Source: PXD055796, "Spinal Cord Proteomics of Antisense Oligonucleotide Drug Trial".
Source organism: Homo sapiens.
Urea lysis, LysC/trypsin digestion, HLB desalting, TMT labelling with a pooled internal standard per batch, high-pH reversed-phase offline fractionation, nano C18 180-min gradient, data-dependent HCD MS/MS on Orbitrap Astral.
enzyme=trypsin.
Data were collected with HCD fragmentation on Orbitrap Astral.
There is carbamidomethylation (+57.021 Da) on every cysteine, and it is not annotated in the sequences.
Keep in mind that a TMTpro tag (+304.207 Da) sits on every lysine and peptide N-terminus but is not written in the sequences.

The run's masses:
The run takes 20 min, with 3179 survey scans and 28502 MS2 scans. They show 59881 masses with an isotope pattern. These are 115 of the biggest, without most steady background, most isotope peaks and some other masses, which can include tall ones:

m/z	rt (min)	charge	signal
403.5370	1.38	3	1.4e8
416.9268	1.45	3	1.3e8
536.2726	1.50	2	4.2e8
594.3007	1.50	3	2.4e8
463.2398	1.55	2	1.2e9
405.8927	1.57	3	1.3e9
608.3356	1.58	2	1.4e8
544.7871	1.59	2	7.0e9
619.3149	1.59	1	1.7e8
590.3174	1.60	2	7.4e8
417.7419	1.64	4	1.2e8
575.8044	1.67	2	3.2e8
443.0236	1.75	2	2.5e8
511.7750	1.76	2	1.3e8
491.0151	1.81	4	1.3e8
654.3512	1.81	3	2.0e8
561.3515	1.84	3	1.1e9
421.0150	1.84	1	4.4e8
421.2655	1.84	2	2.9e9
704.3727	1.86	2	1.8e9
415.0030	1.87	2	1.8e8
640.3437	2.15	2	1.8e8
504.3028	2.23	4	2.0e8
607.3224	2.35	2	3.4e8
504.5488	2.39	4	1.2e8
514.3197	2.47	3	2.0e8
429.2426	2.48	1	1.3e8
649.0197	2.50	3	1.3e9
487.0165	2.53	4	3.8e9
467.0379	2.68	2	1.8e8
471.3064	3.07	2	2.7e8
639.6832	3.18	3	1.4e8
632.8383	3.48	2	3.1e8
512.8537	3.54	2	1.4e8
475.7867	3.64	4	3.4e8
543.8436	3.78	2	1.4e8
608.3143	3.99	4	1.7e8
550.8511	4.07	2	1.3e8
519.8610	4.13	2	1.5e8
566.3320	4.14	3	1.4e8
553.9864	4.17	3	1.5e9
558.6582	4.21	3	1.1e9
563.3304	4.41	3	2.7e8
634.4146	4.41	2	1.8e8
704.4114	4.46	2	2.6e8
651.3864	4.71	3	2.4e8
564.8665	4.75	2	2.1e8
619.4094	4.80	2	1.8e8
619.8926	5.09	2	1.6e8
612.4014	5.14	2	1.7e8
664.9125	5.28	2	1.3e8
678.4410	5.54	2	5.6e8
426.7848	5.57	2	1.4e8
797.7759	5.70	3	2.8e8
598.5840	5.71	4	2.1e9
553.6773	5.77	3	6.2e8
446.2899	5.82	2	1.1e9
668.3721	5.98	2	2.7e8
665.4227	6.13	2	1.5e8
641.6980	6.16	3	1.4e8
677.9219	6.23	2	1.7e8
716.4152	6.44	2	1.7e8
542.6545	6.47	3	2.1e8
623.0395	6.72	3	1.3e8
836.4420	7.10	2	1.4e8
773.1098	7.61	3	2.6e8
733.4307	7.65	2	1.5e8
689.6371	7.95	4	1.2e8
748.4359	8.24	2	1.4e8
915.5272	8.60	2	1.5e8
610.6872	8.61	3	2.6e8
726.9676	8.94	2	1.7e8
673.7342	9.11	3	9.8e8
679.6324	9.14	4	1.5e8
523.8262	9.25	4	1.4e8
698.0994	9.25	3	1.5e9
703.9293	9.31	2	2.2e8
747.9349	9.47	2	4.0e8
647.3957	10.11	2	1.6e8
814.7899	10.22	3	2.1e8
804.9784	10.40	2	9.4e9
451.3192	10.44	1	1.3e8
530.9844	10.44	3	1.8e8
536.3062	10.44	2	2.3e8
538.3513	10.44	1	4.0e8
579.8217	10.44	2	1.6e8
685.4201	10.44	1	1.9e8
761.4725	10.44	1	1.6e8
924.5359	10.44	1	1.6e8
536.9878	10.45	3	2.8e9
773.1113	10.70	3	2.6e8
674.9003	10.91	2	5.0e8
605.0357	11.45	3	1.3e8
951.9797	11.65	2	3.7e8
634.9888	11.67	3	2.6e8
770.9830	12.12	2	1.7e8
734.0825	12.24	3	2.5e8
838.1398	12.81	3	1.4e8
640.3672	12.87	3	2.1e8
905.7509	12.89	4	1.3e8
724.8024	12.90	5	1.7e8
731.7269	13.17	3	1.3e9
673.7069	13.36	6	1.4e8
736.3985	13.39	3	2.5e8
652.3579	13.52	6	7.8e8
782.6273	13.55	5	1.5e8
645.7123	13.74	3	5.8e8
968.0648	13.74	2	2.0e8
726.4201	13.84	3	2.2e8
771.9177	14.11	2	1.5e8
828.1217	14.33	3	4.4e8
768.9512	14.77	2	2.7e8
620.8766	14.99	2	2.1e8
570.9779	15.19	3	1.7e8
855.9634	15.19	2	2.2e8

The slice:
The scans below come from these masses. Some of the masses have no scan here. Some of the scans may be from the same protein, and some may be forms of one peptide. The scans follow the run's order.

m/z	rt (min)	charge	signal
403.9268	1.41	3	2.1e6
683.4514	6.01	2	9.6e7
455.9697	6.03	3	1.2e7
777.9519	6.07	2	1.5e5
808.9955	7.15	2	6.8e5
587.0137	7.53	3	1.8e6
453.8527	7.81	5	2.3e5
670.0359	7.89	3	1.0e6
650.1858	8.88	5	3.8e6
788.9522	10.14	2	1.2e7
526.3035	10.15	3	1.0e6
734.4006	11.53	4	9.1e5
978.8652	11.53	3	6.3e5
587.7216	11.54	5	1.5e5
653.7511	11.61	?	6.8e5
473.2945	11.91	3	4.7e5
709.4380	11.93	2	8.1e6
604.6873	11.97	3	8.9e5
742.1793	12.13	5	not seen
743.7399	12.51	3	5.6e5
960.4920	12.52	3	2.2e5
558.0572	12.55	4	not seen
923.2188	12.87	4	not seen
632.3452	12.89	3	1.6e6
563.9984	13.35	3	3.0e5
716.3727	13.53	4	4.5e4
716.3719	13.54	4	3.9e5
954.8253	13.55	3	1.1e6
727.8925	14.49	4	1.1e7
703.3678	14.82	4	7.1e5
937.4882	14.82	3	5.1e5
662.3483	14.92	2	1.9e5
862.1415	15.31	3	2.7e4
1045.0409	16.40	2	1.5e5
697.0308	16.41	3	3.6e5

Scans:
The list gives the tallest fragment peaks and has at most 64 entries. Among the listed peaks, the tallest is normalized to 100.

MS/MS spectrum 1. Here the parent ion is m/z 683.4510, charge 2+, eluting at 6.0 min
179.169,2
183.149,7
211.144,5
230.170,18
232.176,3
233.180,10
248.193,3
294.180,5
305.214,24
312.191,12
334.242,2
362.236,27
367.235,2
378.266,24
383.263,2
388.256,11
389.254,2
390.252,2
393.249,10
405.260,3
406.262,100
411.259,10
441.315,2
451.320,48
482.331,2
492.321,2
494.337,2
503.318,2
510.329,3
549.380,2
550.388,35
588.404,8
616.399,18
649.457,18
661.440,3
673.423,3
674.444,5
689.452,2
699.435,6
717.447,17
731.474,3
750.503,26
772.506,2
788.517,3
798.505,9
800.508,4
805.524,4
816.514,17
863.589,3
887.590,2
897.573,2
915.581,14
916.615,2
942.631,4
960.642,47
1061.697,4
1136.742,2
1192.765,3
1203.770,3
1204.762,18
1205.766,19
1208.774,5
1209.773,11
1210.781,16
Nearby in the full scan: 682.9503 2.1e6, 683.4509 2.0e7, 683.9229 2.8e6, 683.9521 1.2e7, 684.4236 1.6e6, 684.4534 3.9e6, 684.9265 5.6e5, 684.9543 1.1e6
Identified fragments: 451.320 y1 +K | 550.388 y2 +V | 649.457 y3 +V | 750.503 y4 +T | 863.589 y5 +I | 960.642 y6 +P | 406.262 b1 +T | 503.318 b2 +P | 616.399 b3 +I | 717.447 b4 +T | 816.514 b5 +V | 915.581 b6 +V | 942.631 y6-18 | 699.435 b4-18 | 798.505 b5-18 | 897.573 b6-18 | 378.266 a1 | 588.404 a3 | 689.452 a4 | 788.517 a5 | 887.590 a6 | 674.444 parent-18^2 | 183.149 internal PI-28 | 211.144 internal PI | 294.180 internal PIT-18 | 312.191 internal PIT | 411.259 internal PITV | 510.329 internal PITVV | 305.214 whole tag
Suggested sequence: TPITVVK [confident]
From: Gelsolin (GSN, P06396)

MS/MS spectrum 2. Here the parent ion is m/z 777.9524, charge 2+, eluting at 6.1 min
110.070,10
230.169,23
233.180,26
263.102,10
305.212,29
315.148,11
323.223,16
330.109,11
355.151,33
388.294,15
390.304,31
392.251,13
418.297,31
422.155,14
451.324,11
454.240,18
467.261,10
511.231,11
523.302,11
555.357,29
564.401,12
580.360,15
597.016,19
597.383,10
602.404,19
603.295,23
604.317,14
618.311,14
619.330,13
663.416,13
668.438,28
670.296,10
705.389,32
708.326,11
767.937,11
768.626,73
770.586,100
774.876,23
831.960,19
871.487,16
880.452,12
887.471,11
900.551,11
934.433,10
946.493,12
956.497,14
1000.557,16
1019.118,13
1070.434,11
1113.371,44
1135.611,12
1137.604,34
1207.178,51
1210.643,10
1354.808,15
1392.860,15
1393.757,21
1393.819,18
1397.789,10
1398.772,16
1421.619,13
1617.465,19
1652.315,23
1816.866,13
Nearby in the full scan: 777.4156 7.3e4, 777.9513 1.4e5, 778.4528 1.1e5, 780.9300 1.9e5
Identified fragments: 451.324 y1 +K | 580.360 y2 +E | 887.471 y4 +FC | 1000.557 y5 +L | 1137.604 y6 +H | 418.297 b1 +L | 555.357 b2 +H | 668.438 b3 +L | 390.304 a1 | 110.070 immonium H | 305.212 whole tag
Suggested sequence: LHLFCEK [confident]
From: E3 ubiquitin-protein ligase TRIM21 (TRIM21, P19474)

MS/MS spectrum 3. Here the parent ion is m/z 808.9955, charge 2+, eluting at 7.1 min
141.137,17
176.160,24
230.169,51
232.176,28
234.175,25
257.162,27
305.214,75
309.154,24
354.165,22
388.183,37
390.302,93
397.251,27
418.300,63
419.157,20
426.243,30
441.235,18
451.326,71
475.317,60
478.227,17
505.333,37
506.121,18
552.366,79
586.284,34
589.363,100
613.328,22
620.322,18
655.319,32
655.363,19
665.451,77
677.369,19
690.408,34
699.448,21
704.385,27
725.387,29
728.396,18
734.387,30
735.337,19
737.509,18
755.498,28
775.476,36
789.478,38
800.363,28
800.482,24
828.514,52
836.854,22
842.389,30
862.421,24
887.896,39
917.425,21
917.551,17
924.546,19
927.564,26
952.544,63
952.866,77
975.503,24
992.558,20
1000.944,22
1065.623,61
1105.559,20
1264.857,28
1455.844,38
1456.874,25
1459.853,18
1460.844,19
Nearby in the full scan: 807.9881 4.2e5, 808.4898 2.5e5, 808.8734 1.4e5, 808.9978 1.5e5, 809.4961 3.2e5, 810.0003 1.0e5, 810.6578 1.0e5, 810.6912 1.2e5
Identified fragments: 451.326 y1 +K | 552.366 y2 +T | 665.451 y3 +I | 828.514 y4 +Y | 418.300 b1 +I | 475.317 b2 +G | 589.363 b3 +N | 690.408 b4 +T | 789.478 b5 +V | 952.544 b6 +Y | 1065.623 b7 +I | 390.302 a1 | 924.546 a6 | 800.482 parent-17^2 | 478.227 internal NTVY | 305.214 whole tag
Suggested sequence: IGNTVYITK [confident]
From: ADAMTS-like protein 3 (ADAMTSL3, P82987)

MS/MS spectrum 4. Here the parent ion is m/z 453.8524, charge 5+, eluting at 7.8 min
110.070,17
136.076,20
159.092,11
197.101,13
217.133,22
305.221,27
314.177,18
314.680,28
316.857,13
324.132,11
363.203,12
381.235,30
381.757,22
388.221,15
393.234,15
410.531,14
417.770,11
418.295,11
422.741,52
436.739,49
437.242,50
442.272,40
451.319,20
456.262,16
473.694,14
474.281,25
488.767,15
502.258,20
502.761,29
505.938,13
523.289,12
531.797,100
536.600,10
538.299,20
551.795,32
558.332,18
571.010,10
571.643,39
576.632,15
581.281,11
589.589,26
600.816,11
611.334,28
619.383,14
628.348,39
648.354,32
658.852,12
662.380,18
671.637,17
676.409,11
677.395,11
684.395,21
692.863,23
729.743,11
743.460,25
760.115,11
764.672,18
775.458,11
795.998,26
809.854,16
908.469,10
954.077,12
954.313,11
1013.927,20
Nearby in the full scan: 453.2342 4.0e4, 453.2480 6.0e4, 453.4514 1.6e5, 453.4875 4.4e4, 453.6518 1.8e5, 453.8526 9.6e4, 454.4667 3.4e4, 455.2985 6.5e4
Identified fragments: 451.319 y1 +K | 474.281 y6^2 | 531.797 y7^2 +N(deam) | 442.272 b1 +H | 628.348 b2 +W | 314.680 b2^2 | 363.203 b3^2 +P | 436.739 b4^2 +F | 502.258 b5^2 +M | 551.795 b6^2 +V | 658.852 b8^2 +VN(deam) | 523.289 y7-17^2 | 110.070 immonium H | 159.092 immonium W | 437.242 b4^2+i | 502.761 b5^2+i
Suggested sequence: HWPFMVVN(deam)DAGRPK picked at isotope +2 [fairly confident]
From: Heat shock cognate 71 kDa protein (HSPA8, P11142)

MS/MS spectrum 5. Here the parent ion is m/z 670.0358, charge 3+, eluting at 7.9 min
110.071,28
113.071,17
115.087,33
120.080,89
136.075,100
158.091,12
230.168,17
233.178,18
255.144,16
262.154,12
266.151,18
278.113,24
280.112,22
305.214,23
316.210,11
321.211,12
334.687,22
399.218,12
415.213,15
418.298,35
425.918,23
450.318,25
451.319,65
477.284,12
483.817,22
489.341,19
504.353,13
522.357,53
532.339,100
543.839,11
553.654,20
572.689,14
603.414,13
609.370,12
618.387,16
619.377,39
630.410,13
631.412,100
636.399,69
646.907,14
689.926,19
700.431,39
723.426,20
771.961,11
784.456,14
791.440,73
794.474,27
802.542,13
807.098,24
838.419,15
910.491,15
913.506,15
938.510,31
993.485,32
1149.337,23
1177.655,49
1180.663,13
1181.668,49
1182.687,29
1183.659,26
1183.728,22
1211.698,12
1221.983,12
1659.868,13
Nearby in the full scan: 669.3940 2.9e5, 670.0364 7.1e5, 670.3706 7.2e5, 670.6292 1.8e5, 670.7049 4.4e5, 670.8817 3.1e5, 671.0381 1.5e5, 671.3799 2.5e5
Identified fragments: 451.319 y1 +K | 522.357 y2 +A | 636.399 y3 +N | 418.298 b1 +L | 532.339 b2 +N | 631.412 b3 +V | 791.440 b4 +C | 938.510 b5 +F | 618.387 y3-18 | 619.377 y3-17 | 603.414 a3 | 278.113 internal YN | 120.080 immonium F | 136.075 immonium Y | 305.214 whole tag
Suggested sequence: LNVCFRN(deam)YNAK [leaning]; alternatively LNVCFRNYNAK picked at isotope +1 [doubtful]
From: Fasciculation and elongation protein zeta-1 (FEZ1, Q99689)

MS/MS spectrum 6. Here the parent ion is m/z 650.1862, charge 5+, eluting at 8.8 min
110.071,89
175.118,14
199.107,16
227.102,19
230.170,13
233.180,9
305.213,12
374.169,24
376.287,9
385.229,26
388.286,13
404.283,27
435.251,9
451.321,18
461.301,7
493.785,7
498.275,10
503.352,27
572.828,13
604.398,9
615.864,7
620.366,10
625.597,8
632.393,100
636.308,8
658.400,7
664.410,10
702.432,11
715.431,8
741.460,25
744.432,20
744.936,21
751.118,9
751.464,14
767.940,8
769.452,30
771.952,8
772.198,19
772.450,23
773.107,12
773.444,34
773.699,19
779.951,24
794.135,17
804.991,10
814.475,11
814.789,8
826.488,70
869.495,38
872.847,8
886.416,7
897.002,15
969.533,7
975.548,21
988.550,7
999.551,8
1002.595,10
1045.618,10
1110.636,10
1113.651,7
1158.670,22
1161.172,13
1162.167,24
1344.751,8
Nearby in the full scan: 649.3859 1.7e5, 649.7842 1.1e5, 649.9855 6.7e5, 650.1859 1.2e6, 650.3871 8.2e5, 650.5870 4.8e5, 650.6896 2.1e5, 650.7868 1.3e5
Identified fragments: 175.118 y1 +R | 715.431 y5 | 772.450 y6 +G | 869.495 y7 +P | 435.251 y7^2 | 744.432 y10^2 +GKE | 779.951 y11^2 +A | 664.410 y12^3 +K | 751.118 y14^3 +FL | 794.135 y15^3 +E | 826.488 y16^3 +P | 404.283 b1 +V | 503.352 b2 +V | 632.393 b3 +E | 769.452 b4 +H | 385.229 b4^2 | 498.275 b6^2 +PE | 376.287 a1 | 604.398 a3 | 741.460 a4 | 199.107 internal PE-28 | 227.102 internal PE | 374.169 internal PEF | 110.071 immonium H | 305.213 whole tag | 744.936 y10^2+i
Suggested sequence: VVEHPEFLKAGKEPGLQIWR picked at isotope +1 [confident]
From: Gelsolin (GSN, P06396)

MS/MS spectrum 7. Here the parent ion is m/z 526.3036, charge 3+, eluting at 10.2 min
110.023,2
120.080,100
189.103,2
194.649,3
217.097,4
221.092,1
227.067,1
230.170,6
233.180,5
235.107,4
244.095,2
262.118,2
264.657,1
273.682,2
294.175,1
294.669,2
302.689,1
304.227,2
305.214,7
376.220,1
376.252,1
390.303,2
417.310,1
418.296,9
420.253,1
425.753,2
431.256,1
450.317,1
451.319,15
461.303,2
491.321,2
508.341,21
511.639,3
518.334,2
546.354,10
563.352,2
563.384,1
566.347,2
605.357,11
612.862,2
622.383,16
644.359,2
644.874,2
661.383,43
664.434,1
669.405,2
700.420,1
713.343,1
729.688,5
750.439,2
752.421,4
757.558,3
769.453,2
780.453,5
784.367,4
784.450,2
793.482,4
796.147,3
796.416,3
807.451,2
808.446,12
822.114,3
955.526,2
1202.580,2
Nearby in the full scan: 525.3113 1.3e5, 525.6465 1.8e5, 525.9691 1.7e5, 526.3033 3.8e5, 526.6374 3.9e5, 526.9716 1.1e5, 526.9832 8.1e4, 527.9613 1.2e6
Identified fragments: 451.319 y1 +K | 508.341 y2 +G | 622.383 y3 +N | 769.453 y4 +F | 418.296 b1 +L | 546.354 b2 +Q | 661.383 b3 +D | 808.446 b4 +F | 955.526 b5 +F | 491.321 y2-17 | 605.357 y3-17 | 752.421 y4-17 | 644.359 b3-17 | 390.303 a1 | 780.453 a4 | 262.118 internal FN | 120.080 immonium F | 305.214 whole tag
Suggested sequence: LQDFFNGK [confident]
From: Heat shock cognate 71 kDa protein (HSPA8, P11142) (or a close relative)

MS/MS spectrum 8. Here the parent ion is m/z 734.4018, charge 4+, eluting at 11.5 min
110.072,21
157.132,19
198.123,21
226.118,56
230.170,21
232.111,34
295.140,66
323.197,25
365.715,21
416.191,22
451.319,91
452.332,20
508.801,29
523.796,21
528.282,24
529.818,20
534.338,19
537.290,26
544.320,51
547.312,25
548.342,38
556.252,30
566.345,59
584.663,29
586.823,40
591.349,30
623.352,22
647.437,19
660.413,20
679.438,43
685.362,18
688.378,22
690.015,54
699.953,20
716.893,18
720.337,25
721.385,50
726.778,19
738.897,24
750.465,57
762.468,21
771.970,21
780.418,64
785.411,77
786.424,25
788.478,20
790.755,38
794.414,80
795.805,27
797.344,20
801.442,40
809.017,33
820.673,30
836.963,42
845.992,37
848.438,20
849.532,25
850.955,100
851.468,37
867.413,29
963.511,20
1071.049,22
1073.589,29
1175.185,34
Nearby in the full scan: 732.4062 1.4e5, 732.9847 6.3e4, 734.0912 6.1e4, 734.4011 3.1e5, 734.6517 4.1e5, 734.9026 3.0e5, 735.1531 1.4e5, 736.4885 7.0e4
Identified fragments: 451.319 y1 +K | 566.345 y2 +D | 750.465 y4 +AI | 849.532 y5 +V | 537.290 b7^2 | 586.823 b8^2 +V | 794.414 b11^2 +WTQ | 850.955 b12^2 +L | 963.511 b14^2 +PQ | 780.418 y11-17^2 | 528.282 b7-18^2 | 721.385 b10-18^2 | 785.411 b11-18^2 | 416.191 internal WTQ | 556.252 internal PQCVA | 110.072 immonium H
Suggested sequence: SITCIHGVWTQLPQCVAIDK [confident]
From: Complement factor H (CFH, P08603)

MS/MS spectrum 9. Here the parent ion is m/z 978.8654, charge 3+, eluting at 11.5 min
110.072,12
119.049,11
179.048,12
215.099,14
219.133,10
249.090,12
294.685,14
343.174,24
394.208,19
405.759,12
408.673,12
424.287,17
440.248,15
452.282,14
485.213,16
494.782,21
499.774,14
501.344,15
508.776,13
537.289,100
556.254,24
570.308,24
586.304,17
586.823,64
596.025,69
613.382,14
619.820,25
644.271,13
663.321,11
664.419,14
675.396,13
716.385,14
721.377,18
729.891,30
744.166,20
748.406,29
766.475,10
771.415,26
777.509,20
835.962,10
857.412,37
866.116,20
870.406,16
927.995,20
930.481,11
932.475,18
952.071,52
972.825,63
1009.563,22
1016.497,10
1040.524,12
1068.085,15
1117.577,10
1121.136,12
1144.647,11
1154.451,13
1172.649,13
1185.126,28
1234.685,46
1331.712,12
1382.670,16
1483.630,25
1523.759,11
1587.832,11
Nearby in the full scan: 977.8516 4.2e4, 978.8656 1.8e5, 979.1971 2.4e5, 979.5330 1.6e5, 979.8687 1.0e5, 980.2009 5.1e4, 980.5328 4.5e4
Identified fragments: 1009.563 y6 | 1234.685 y8 +PQ | 508.776 b6^2 | 537.289 b7^2 +G | 1172.649 b8 +V | 586.823 b8^2 | 1587.832 b11 +WTQ | 1185.126 b18^2 | 729.891 y10-17^2 | 748.406 b4-18 | 499.774 b6-18^2 | 721.377 b10-18^2 | 1144.647 a8 | 343.174 internal GVW | 440.248 internal TQLP | 556.254 internal PQCVA | 110.072 immonium H
Suggested sequence: SITCIHGVWTQLPQCVAIDK [fairly confident]
From: Complement factor H (CFH, P08603)

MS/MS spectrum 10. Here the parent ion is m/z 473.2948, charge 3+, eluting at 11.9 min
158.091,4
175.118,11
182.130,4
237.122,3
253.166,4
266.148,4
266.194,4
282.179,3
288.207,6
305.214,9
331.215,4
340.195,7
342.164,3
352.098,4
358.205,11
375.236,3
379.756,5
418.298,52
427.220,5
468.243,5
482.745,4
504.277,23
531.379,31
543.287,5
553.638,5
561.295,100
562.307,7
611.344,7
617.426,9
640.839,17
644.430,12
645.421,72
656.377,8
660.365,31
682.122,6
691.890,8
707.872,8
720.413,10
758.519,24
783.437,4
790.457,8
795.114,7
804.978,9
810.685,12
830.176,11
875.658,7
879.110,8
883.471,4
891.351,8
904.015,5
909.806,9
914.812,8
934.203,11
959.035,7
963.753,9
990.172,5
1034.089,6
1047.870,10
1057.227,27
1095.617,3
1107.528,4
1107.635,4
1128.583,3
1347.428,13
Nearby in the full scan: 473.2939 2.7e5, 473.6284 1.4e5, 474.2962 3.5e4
Identified fragments: 175.118 y1 +R | 288.207 y2 +L | 375.236 y3 +S | 504.277 y4 +E | 561.295 y5 +G | 660.365 y6 +V | 418.298 b1 +L | 531.379 b2 +I | 645.421 b3 +N | 758.519 b4 +L | 158.091 y1-17 | 358.205 y3-17 | 543.287 y5-18 | 617.426 a3 | 305.214 whole tag
Suggested sequence: LINLVGESLR [confident]
From: Large proline-rich protein BAG6 (BAG6, P46379)

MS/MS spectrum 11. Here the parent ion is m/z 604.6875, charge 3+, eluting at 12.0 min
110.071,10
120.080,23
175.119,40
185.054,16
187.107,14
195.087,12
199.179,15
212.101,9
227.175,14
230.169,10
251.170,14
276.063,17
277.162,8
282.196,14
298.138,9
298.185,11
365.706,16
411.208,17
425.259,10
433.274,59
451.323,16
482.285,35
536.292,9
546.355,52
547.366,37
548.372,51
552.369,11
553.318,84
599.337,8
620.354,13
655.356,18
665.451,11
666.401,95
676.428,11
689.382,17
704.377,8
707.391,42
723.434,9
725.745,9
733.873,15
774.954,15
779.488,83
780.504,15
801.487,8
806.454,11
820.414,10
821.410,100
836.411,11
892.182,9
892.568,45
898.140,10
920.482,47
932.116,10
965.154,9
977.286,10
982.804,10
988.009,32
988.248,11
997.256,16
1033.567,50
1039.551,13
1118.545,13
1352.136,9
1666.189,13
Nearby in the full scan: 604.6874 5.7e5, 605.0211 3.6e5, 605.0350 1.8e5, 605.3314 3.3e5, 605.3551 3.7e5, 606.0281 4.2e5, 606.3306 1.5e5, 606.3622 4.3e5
Identified fragments: 175.119 y1 +R | 425.259 y3 +HL | 482.285 y4 +G | 553.318 y5 +A | 277.162 y5^2 | 666.401 y6 +I | 779.488 y7 +L | 892.568 y8 +L | 433.274 b1 +Q | 546.355 b2 +L | 821.410 b4 +CD | 920.482 b5 +V | 1033.567 b6 +L | 536.292 y5-17 | 195.087 internal GH | 199.179 internal LL-28 | 227.175 internal LL | 276.063 internal CD | 110.071 immonium H
Suggested sequence: QLCDVLLIAGHLR [confident]
From: Kelch-like protein 4 (KLHL4, Q9C0H6)
Looks chimeric with: DLSSVQTLLTK [z=3] - 552.369 y2 | 620.354 b3 | 665.451 y3 | 707.391 b4 | 806.454 b5

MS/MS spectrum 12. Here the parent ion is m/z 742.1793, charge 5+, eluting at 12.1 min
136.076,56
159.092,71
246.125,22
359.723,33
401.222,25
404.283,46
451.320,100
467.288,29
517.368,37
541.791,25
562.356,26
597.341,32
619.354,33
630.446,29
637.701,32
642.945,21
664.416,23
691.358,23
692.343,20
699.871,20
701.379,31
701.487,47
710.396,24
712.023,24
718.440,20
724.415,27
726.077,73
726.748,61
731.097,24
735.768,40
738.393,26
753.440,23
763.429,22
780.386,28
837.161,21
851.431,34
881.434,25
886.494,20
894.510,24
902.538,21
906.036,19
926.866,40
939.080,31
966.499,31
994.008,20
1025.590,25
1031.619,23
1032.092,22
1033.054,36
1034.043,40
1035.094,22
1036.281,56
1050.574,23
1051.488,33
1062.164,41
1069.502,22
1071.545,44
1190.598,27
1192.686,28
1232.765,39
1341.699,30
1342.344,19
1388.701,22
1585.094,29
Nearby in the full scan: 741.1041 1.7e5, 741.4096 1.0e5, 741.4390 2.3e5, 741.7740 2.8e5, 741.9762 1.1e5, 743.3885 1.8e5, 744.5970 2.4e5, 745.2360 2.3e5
Identified fragments: 451.320 y1 +K | 404.283 b1 +V | 517.368 b2 +I | 630.446 b3 +L | 701.487 b4 +A | 562.356 y2-17 | 136.076 immonium Y
Suggested sequence: VILALGDYM(ox)GATCHACIGGTNVRNEMQK picked at isotope +3 [doubtful]; alternatively VILALGDYMGATCHACIGGTNVRNEM(ox)QK picked at isotope +3 [doubtful]
From: Eukaryotic initiation factor 4A-II (EIF4A2, Q14240), if the peptide is right

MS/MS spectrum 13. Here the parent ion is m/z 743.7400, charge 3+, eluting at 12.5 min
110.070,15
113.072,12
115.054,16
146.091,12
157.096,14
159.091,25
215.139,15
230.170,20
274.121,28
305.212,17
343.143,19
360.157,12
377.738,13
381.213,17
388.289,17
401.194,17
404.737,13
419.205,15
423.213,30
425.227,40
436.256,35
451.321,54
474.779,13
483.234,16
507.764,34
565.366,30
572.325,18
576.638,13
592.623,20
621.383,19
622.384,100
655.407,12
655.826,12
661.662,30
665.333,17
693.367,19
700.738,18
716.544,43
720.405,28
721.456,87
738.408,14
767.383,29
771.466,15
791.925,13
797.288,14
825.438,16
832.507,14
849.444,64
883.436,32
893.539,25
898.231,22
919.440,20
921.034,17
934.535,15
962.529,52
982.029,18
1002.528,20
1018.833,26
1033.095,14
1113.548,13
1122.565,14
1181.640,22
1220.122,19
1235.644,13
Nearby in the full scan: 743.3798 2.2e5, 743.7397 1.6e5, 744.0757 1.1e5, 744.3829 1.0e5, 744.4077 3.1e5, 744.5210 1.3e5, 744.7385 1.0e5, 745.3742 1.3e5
Identified fragments: 451.321 y1 +K | 565.366 y2 +N | 622.384 y3 +G | 721.456 y4 +V | 436.256 b1 +M | 720.405 b4 +LGN | 849.444 b5 +E | 962.529 b6 +I | 1122.565 b7 +C | 1235.644 b8 +L | 934.535 a6
Suggested sequence: MLGNEICLCIVGNK [confident]
From: Ras-related protein Rab-21 (RAB21, Q9UL25)

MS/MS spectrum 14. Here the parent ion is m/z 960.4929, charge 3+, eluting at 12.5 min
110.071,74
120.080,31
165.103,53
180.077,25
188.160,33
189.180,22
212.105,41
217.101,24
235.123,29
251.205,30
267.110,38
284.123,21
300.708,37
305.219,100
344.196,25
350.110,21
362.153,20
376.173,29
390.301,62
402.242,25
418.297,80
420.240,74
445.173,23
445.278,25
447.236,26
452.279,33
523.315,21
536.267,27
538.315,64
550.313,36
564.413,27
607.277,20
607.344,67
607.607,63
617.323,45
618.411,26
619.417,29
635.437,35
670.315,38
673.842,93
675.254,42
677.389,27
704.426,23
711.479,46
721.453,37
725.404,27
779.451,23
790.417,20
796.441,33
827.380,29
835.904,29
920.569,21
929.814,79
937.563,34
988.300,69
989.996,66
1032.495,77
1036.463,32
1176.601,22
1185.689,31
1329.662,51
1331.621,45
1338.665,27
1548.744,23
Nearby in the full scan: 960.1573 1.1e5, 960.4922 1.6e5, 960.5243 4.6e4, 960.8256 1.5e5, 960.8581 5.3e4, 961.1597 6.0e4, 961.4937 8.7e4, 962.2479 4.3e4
Identified fragments: 564.413 y2 +LK | 711.479 y3 +F | 937.563 y5 +PE | 418.297 b1 +L | 725.404 b3 +FC | 1032.495 b5 +CF | 390.301 a1 | 110.071 immonium H | 120.080 immonium F
Suggested sequence: LFCCFPNSM(ox)VVEHPEFLK picked at isotope +1 [tentative]
From: a variant or close relative of Gelsolin (GSN, P06396), if the peptide is right

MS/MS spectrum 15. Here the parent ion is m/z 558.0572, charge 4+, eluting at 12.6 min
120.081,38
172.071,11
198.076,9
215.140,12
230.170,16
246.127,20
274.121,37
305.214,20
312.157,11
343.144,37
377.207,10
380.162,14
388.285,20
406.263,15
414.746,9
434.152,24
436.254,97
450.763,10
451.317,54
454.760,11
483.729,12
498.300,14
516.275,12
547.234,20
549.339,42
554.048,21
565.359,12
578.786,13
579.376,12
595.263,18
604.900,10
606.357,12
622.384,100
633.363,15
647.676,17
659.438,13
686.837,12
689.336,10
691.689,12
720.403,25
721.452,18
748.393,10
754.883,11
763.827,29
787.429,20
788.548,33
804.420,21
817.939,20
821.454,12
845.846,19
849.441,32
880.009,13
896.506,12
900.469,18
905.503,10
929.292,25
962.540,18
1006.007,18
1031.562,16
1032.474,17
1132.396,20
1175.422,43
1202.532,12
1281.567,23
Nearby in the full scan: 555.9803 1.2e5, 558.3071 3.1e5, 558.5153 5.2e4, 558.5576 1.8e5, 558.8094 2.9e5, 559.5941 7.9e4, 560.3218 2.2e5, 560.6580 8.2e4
The same neutral mass as scan 13, at another charge and at about the same time. The peaks in common include scan 13's b1, b4, b5, b6, y1, y2, y3 and y4.
Identified fragments: 451.317 y1 +K | 565.359 y2 +N | 622.384 y3 +G | 721.452 y4 +V | 436.254 b1 +M | 549.339 b2 +L | 606.357 b3 +G | 720.403 b4 +N | 849.441 b5 +E | 962.540 b6 +I | 821.454 a5 | 434.152 internal CLC | 547.234 internal ICLC | 305.214 whole tag
Suggested sequence: MLGNEICLCIVGNK [confident]
From: Ras-related protein Rab-21 (RAB21, Q9UL25)

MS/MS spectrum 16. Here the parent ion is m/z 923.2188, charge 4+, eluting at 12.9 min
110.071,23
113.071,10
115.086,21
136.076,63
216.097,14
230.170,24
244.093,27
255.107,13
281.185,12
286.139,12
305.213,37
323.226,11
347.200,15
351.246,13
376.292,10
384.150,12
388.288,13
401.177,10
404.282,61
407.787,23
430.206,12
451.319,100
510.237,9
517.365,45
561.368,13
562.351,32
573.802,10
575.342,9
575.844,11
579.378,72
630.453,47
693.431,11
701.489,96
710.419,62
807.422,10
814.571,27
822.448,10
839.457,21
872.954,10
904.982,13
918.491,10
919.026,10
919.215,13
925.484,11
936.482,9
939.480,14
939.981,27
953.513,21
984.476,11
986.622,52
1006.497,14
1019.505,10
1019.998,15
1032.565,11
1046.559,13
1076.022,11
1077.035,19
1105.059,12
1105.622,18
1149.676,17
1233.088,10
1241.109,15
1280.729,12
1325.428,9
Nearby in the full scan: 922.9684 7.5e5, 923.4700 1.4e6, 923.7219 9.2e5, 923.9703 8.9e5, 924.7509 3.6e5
Identified fragments: 451.319 y1 +K | 579.378 y2 +Q | 710.419 y3 +M | 839.457 y4 +E | 953.513 y5 +N | 404.282 b1 +V | 517.365 b2 +I | 630.453 b3 +L | 701.489 b4 +A | 814.571 b5 +L | 986.622 b7 +GD | 1149.676 b8 +Y | 1280.729 b9 +M | 939.480 b15^2 | 1019.505 b16^2 +C | 1241.109 b21^2 | 561.368 y2-18 | 562.351 y2-17 | 347.200 y3-17^2 | 936.482 y5-17 | 376.292 a1 | 216.097 internal GGT | 244.093 internal NE | 286.139 internal LGD | 110.071 immonium H | 136.076 immonium Y | 305.213 whole tag | 939.981 b15^2+i | 1019.998 b16^2+i
Suggested sequence: VILALGDYMGATCHACIGGTN(deam)VRNEMQK picked at isotope +1 [tentative]; alternatively VILALGDYMGATCHACIGGTNVRN(deam)EMQK picked at isotope +1 [doubtful]
From: Eukaryotic initiation factor 4A-II (EIF4A2, Q14240)

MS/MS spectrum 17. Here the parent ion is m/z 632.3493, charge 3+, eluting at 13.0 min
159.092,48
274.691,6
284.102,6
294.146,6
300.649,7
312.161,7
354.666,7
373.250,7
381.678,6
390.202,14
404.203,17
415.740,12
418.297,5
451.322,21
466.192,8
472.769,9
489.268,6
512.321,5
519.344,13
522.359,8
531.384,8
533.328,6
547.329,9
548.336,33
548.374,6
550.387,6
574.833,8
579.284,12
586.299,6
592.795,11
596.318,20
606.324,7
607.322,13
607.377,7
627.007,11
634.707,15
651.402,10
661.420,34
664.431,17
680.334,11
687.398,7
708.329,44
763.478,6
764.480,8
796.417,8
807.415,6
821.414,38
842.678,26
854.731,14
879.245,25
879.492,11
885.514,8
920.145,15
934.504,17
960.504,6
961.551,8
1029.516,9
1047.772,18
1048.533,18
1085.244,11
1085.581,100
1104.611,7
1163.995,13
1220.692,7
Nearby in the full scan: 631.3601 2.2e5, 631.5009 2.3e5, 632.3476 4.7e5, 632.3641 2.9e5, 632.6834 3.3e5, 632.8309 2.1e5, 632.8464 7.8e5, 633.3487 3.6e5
Identified fragments: 451.322 y1 +K | 548.336 y2 +D(-h2o) | 661.420 y3 +L | 961.551 y5 +NW | 579.284 b2 +CN | 708.329 b3 +E | 821.414 b4 +I | 934.504 b5 +I | 1048.533 b6 +N | 415.740 y4-17^2 | 472.769 y5-17^2 | 680.334 a3 | 159.092 immonium W
Suggested sequence: CNEIINWLD(-h2o)K [fairly confident]
From: Heat shock cognate 71 kDa protein (HSPA8, P11142)

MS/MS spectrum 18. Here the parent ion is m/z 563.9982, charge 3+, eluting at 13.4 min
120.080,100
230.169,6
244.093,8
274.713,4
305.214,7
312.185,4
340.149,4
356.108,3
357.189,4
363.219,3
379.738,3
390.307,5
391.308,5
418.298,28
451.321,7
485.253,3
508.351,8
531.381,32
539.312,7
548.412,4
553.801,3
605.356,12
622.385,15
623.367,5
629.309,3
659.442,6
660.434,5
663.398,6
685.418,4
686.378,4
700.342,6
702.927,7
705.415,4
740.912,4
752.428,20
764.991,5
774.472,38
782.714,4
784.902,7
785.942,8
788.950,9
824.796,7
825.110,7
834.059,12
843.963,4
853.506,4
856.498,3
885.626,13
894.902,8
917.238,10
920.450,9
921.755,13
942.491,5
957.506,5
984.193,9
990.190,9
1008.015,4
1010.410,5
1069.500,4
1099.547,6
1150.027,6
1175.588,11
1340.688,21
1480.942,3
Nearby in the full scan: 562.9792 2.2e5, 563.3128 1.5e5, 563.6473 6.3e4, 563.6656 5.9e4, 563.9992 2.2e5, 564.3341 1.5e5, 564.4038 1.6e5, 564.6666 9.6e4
Relative to scan 7, this peptide measures about 113.08 Da heavier. The peaks in common include scan 7's b1, y1, y2 and y3. Moved by the same mass: that scan's b2 to 659.442 (b3 here), b3 to 774.472 (b4 here).
Identified fragments: 451.321 y1 +K | 508.351 y2 +G | 622.385 y3 +N | 418.298 b1 +L | 531.381 b2 +L | 659.442 b3 +Q | 774.472 b4 +D | 605.356 y3-17 | 752.428 y4-17 | 390.307 a1 | 244.093 internal QD | 120.080 immonium F | 305.214 whole tag
Suggested sequence: LLQDFFNGK [confident]
From: Heat shock cognate 71 kDa protein (HSPA8, P11142) (or a close relative)

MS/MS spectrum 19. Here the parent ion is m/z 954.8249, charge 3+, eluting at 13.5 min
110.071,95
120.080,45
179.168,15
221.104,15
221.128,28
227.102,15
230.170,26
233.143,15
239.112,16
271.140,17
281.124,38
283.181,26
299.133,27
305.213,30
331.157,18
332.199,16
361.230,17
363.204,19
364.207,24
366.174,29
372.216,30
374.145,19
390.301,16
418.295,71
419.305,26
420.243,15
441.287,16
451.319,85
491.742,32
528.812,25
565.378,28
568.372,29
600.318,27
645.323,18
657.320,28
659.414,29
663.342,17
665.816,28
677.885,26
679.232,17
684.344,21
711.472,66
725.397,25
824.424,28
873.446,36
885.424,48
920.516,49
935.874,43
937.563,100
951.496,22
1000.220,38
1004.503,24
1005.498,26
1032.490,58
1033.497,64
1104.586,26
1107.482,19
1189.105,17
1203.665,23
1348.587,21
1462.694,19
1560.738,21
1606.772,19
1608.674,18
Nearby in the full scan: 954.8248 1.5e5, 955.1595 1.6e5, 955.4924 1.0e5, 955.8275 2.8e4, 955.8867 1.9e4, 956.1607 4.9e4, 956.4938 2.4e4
Identified fragments: 451.319 y1 +K | 711.472 y3 +FL | 937.563 y5 +PE | 1203.665 y7 +EH | 418.295 b1 +L | 725.397 b3 +FC | 885.424 b4 +C | 1032.490 b5 +F | 1560.738 b10 | 528.812 y6-18^2 | 390.301 a1 | 1004.503 a5 | 281.124 internal PNS-18 | 299.133 internal PNS | 366.174 internal VEH | 110.071 immonium H | 120.080 immonium F | 305.213 whole tag | 1005.498 a5+i | 1033.497 b5+i
Suggested sequence: LFCCFPNSMVVEHPEFLK [confident]
From: a variant or close relative of Gelsolin (GSN, P06396)

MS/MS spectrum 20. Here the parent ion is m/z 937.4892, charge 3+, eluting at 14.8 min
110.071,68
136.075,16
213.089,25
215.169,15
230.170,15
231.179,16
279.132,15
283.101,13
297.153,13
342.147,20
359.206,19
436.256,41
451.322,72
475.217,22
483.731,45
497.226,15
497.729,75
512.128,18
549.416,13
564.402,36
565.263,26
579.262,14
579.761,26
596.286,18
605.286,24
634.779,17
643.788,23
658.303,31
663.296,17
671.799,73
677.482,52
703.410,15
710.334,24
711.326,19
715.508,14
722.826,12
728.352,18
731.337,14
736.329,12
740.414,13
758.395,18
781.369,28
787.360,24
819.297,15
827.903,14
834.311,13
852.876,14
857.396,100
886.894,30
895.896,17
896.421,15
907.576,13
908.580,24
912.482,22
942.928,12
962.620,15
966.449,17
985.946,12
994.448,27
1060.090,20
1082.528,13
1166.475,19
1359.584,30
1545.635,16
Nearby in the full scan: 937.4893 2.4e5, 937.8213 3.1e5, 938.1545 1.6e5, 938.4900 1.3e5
Identified fragments: 451.322 y1 +K | 564.402 y2 +L | 677.482 y3 +L | 907.576 y5 +TE | 436.256 b1 +M | 596.286 b2 +C | 710.334 b3 +N | 857.396 b4 +F | 994.448 b5 +H | 497.729 b5^2 | 579.262 b6^2 +Y | 671.799 b8^2 +QG | 895.896 b12^2 | 634.779 b7-17^2 | 663.296 b8-17^2 | 736.329 b9-18^2 | 886.894 b12-18^2 | 110.071 immonium H | 136.075 immonium Y
Suggested sequence: MCNFHYQGFVDSITELLK [confident]
From: Exocyst complex component 6B (EXOC6B, Q9Y2D4)

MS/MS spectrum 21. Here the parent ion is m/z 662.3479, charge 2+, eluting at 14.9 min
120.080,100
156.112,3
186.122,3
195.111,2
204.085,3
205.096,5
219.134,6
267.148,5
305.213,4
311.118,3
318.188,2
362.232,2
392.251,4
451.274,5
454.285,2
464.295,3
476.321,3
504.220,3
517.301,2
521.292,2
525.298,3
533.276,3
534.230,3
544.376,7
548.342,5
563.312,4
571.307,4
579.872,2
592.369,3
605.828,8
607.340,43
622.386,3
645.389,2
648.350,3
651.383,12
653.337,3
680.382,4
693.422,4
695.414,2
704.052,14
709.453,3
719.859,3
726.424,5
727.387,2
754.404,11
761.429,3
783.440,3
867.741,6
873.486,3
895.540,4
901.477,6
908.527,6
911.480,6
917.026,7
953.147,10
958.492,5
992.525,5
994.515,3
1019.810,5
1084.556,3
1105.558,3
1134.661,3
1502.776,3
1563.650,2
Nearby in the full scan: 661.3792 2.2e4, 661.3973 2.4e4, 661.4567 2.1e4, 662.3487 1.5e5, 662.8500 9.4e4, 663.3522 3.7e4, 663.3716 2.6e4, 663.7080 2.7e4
Identified fragments: 219.134 y2 +LS | 392.251 b1 +S | 607.340 b3 +TN | 754.404 b4 +F | 901.477 b5 +F | 958.492 b6 +G | 1105.558 b7 +F | 653.337 parent-18^2 | 205.096 internal FG | 120.080 immonium F | 305.213 whole tag
Suggested sequence: STNFFGFLS [confident]
From: Diacylglycerol kinase alpha (DGKA, P23743)

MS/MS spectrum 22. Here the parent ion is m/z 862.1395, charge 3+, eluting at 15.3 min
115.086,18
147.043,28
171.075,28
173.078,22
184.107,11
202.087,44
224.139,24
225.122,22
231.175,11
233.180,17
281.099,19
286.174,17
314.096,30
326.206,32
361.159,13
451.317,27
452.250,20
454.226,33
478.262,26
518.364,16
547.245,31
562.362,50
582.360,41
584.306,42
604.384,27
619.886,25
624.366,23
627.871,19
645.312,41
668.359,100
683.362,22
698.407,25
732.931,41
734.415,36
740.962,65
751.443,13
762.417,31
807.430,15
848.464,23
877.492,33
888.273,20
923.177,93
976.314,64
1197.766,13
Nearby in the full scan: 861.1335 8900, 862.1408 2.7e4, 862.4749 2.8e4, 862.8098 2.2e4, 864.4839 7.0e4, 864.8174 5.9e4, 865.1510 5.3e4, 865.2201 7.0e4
Identified fragments: no ion series assigned
Suggested sequence: no reliable match

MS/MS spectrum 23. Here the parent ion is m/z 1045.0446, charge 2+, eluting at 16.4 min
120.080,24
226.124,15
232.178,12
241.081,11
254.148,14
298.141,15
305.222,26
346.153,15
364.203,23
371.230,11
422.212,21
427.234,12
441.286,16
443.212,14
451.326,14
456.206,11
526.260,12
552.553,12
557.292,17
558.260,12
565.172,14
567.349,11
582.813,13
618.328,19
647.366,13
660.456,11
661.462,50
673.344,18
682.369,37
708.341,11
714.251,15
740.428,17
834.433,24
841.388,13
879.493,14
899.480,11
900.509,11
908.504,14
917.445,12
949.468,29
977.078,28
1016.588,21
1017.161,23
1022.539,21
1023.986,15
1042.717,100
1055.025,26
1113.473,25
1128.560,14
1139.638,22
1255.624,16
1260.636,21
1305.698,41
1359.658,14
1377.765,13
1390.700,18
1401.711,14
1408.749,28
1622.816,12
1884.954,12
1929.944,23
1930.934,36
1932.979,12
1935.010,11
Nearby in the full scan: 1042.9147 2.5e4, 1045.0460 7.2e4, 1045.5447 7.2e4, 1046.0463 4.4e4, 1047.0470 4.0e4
Identified fragments: 834.433 y7 | 949.468 y8 +D | 1260.636 y11 +PIT | 567.349 b2 +YV | 682.369 b3 +D | 346.153 y3-17 | 1390.700 y12-17 | 120.080 immonium F
Suggested sequence: YVDFPITDVLQMMGR [fairly confident]
From: Activating signal cointegrator 1 complex subunit 3 (ASCC3, Q8N3C0)

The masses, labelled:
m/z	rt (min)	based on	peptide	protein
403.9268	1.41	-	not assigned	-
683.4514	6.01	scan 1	TPITVVK	GSN
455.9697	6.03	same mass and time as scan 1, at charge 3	TPITVVK	GSN
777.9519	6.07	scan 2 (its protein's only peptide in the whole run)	LHLFCEK	TRIM21 (rests on one peptide)
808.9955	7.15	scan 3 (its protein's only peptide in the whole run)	IGNTVYITK	ADAMTSL3 (rests on one peptide)
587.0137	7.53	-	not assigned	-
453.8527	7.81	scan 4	HWPFMVVN(deam)DAGRPK picked at isotope +2	HSPA8
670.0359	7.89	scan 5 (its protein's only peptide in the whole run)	LNVCFRN(deam)YNAK (uncertain)	FEZ1 (rests on one peptide)
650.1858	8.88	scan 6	VVEHPEFLKAGKEPGLQIWR picked at isotope +1	GSN
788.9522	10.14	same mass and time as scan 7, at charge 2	LQDFFNGK	HSPA8 (or a close relative)
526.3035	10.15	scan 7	LQDFFNGK	HSPA8 (or a close relative)
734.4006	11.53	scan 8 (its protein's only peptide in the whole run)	SITCIHGVWTQLPQCVAIDK	CFH (rests on one peptide)
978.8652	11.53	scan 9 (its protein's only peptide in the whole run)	SITCIHGVWTQLPQCVAIDK	CFH (rests on one peptide)
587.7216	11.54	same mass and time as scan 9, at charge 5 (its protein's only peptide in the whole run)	SITCIHGVWTQLPQCVAIDK	CFH (rests on one peptide)
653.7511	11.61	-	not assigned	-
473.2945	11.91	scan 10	LINLVGESLR	BAG6
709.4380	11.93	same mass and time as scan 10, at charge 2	LINLVGESLR	BAG6
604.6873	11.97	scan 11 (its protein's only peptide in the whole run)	QLCDVLLIAGHLR	KLHL4 (rests on one peptide)
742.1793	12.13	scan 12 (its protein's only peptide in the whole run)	VILALGDYM(ox)GATCHACIGGTNVRNEMQK picked at isotope +3 (only a guess)	EIF4A2, if the peptide is right (rests on one peptide)
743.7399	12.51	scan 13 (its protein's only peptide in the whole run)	MLGNEICLCIVGNK	RAB21 (rests on one peptide)
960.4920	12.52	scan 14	LFCCFPNSM(ox)VVEHPEFLK picked at isotope +1 (only a guess)	a variant or close relative of GSN, if the peptide is right
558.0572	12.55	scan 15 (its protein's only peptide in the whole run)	MLGNEICLCIVGNK	RAB21 (rests on one peptide)
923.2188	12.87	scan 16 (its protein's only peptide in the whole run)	VILALGDYMGATCHACIGGTN(deam)VRNEMQK picked at isotope +1 (uncertain)	EIF4A2 (rests on one peptide)
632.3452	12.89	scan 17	CNEIINWLD(-h2o)K	HSPA8
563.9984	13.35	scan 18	LLQDFFNGK	HSPA8 (or a close relative)
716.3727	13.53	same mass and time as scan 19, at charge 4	LFCCFPNSMVVEHPEFLK	a variant or close relative of GSN
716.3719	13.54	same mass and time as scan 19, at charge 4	LFCCFPNSMVVEHPEFLK	a variant or close relative of GSN
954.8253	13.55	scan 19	LFCCFPNSMVVEHPEFLK	a variant or close relative of GSN
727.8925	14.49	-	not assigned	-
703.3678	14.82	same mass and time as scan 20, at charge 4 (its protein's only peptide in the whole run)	MCNFHYQGFVDSITELLK	EXOC6B (rests on one peptide)
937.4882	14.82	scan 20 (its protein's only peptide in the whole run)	MCNFHYQGFVDSITELLK	EXOC6B (rests on one peptide)
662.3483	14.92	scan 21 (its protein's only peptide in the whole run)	STNFFGFLS	DGKA (rests on one peptide)
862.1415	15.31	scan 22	not assigned	-
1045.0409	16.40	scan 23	YVDFPITDVLQMMGR	ASCC3
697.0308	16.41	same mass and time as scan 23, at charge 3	YVDFPITDVLQMMGR	ASCC3

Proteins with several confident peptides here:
- Scans 1, 6 and 19: 3 peptides of Gelsolin (GSN, P06396) or of its close relatives. Scan 14 may belong here too.
- Scans 4, 7, 17 and 18: 4 peptides of Heat shock cognate 71 kDa protein (HSPA8, P11142). These scans cover residues 89-102, 349-357 and 574-583 of its 646 residues. 2 of the peptides could also come from a close relative.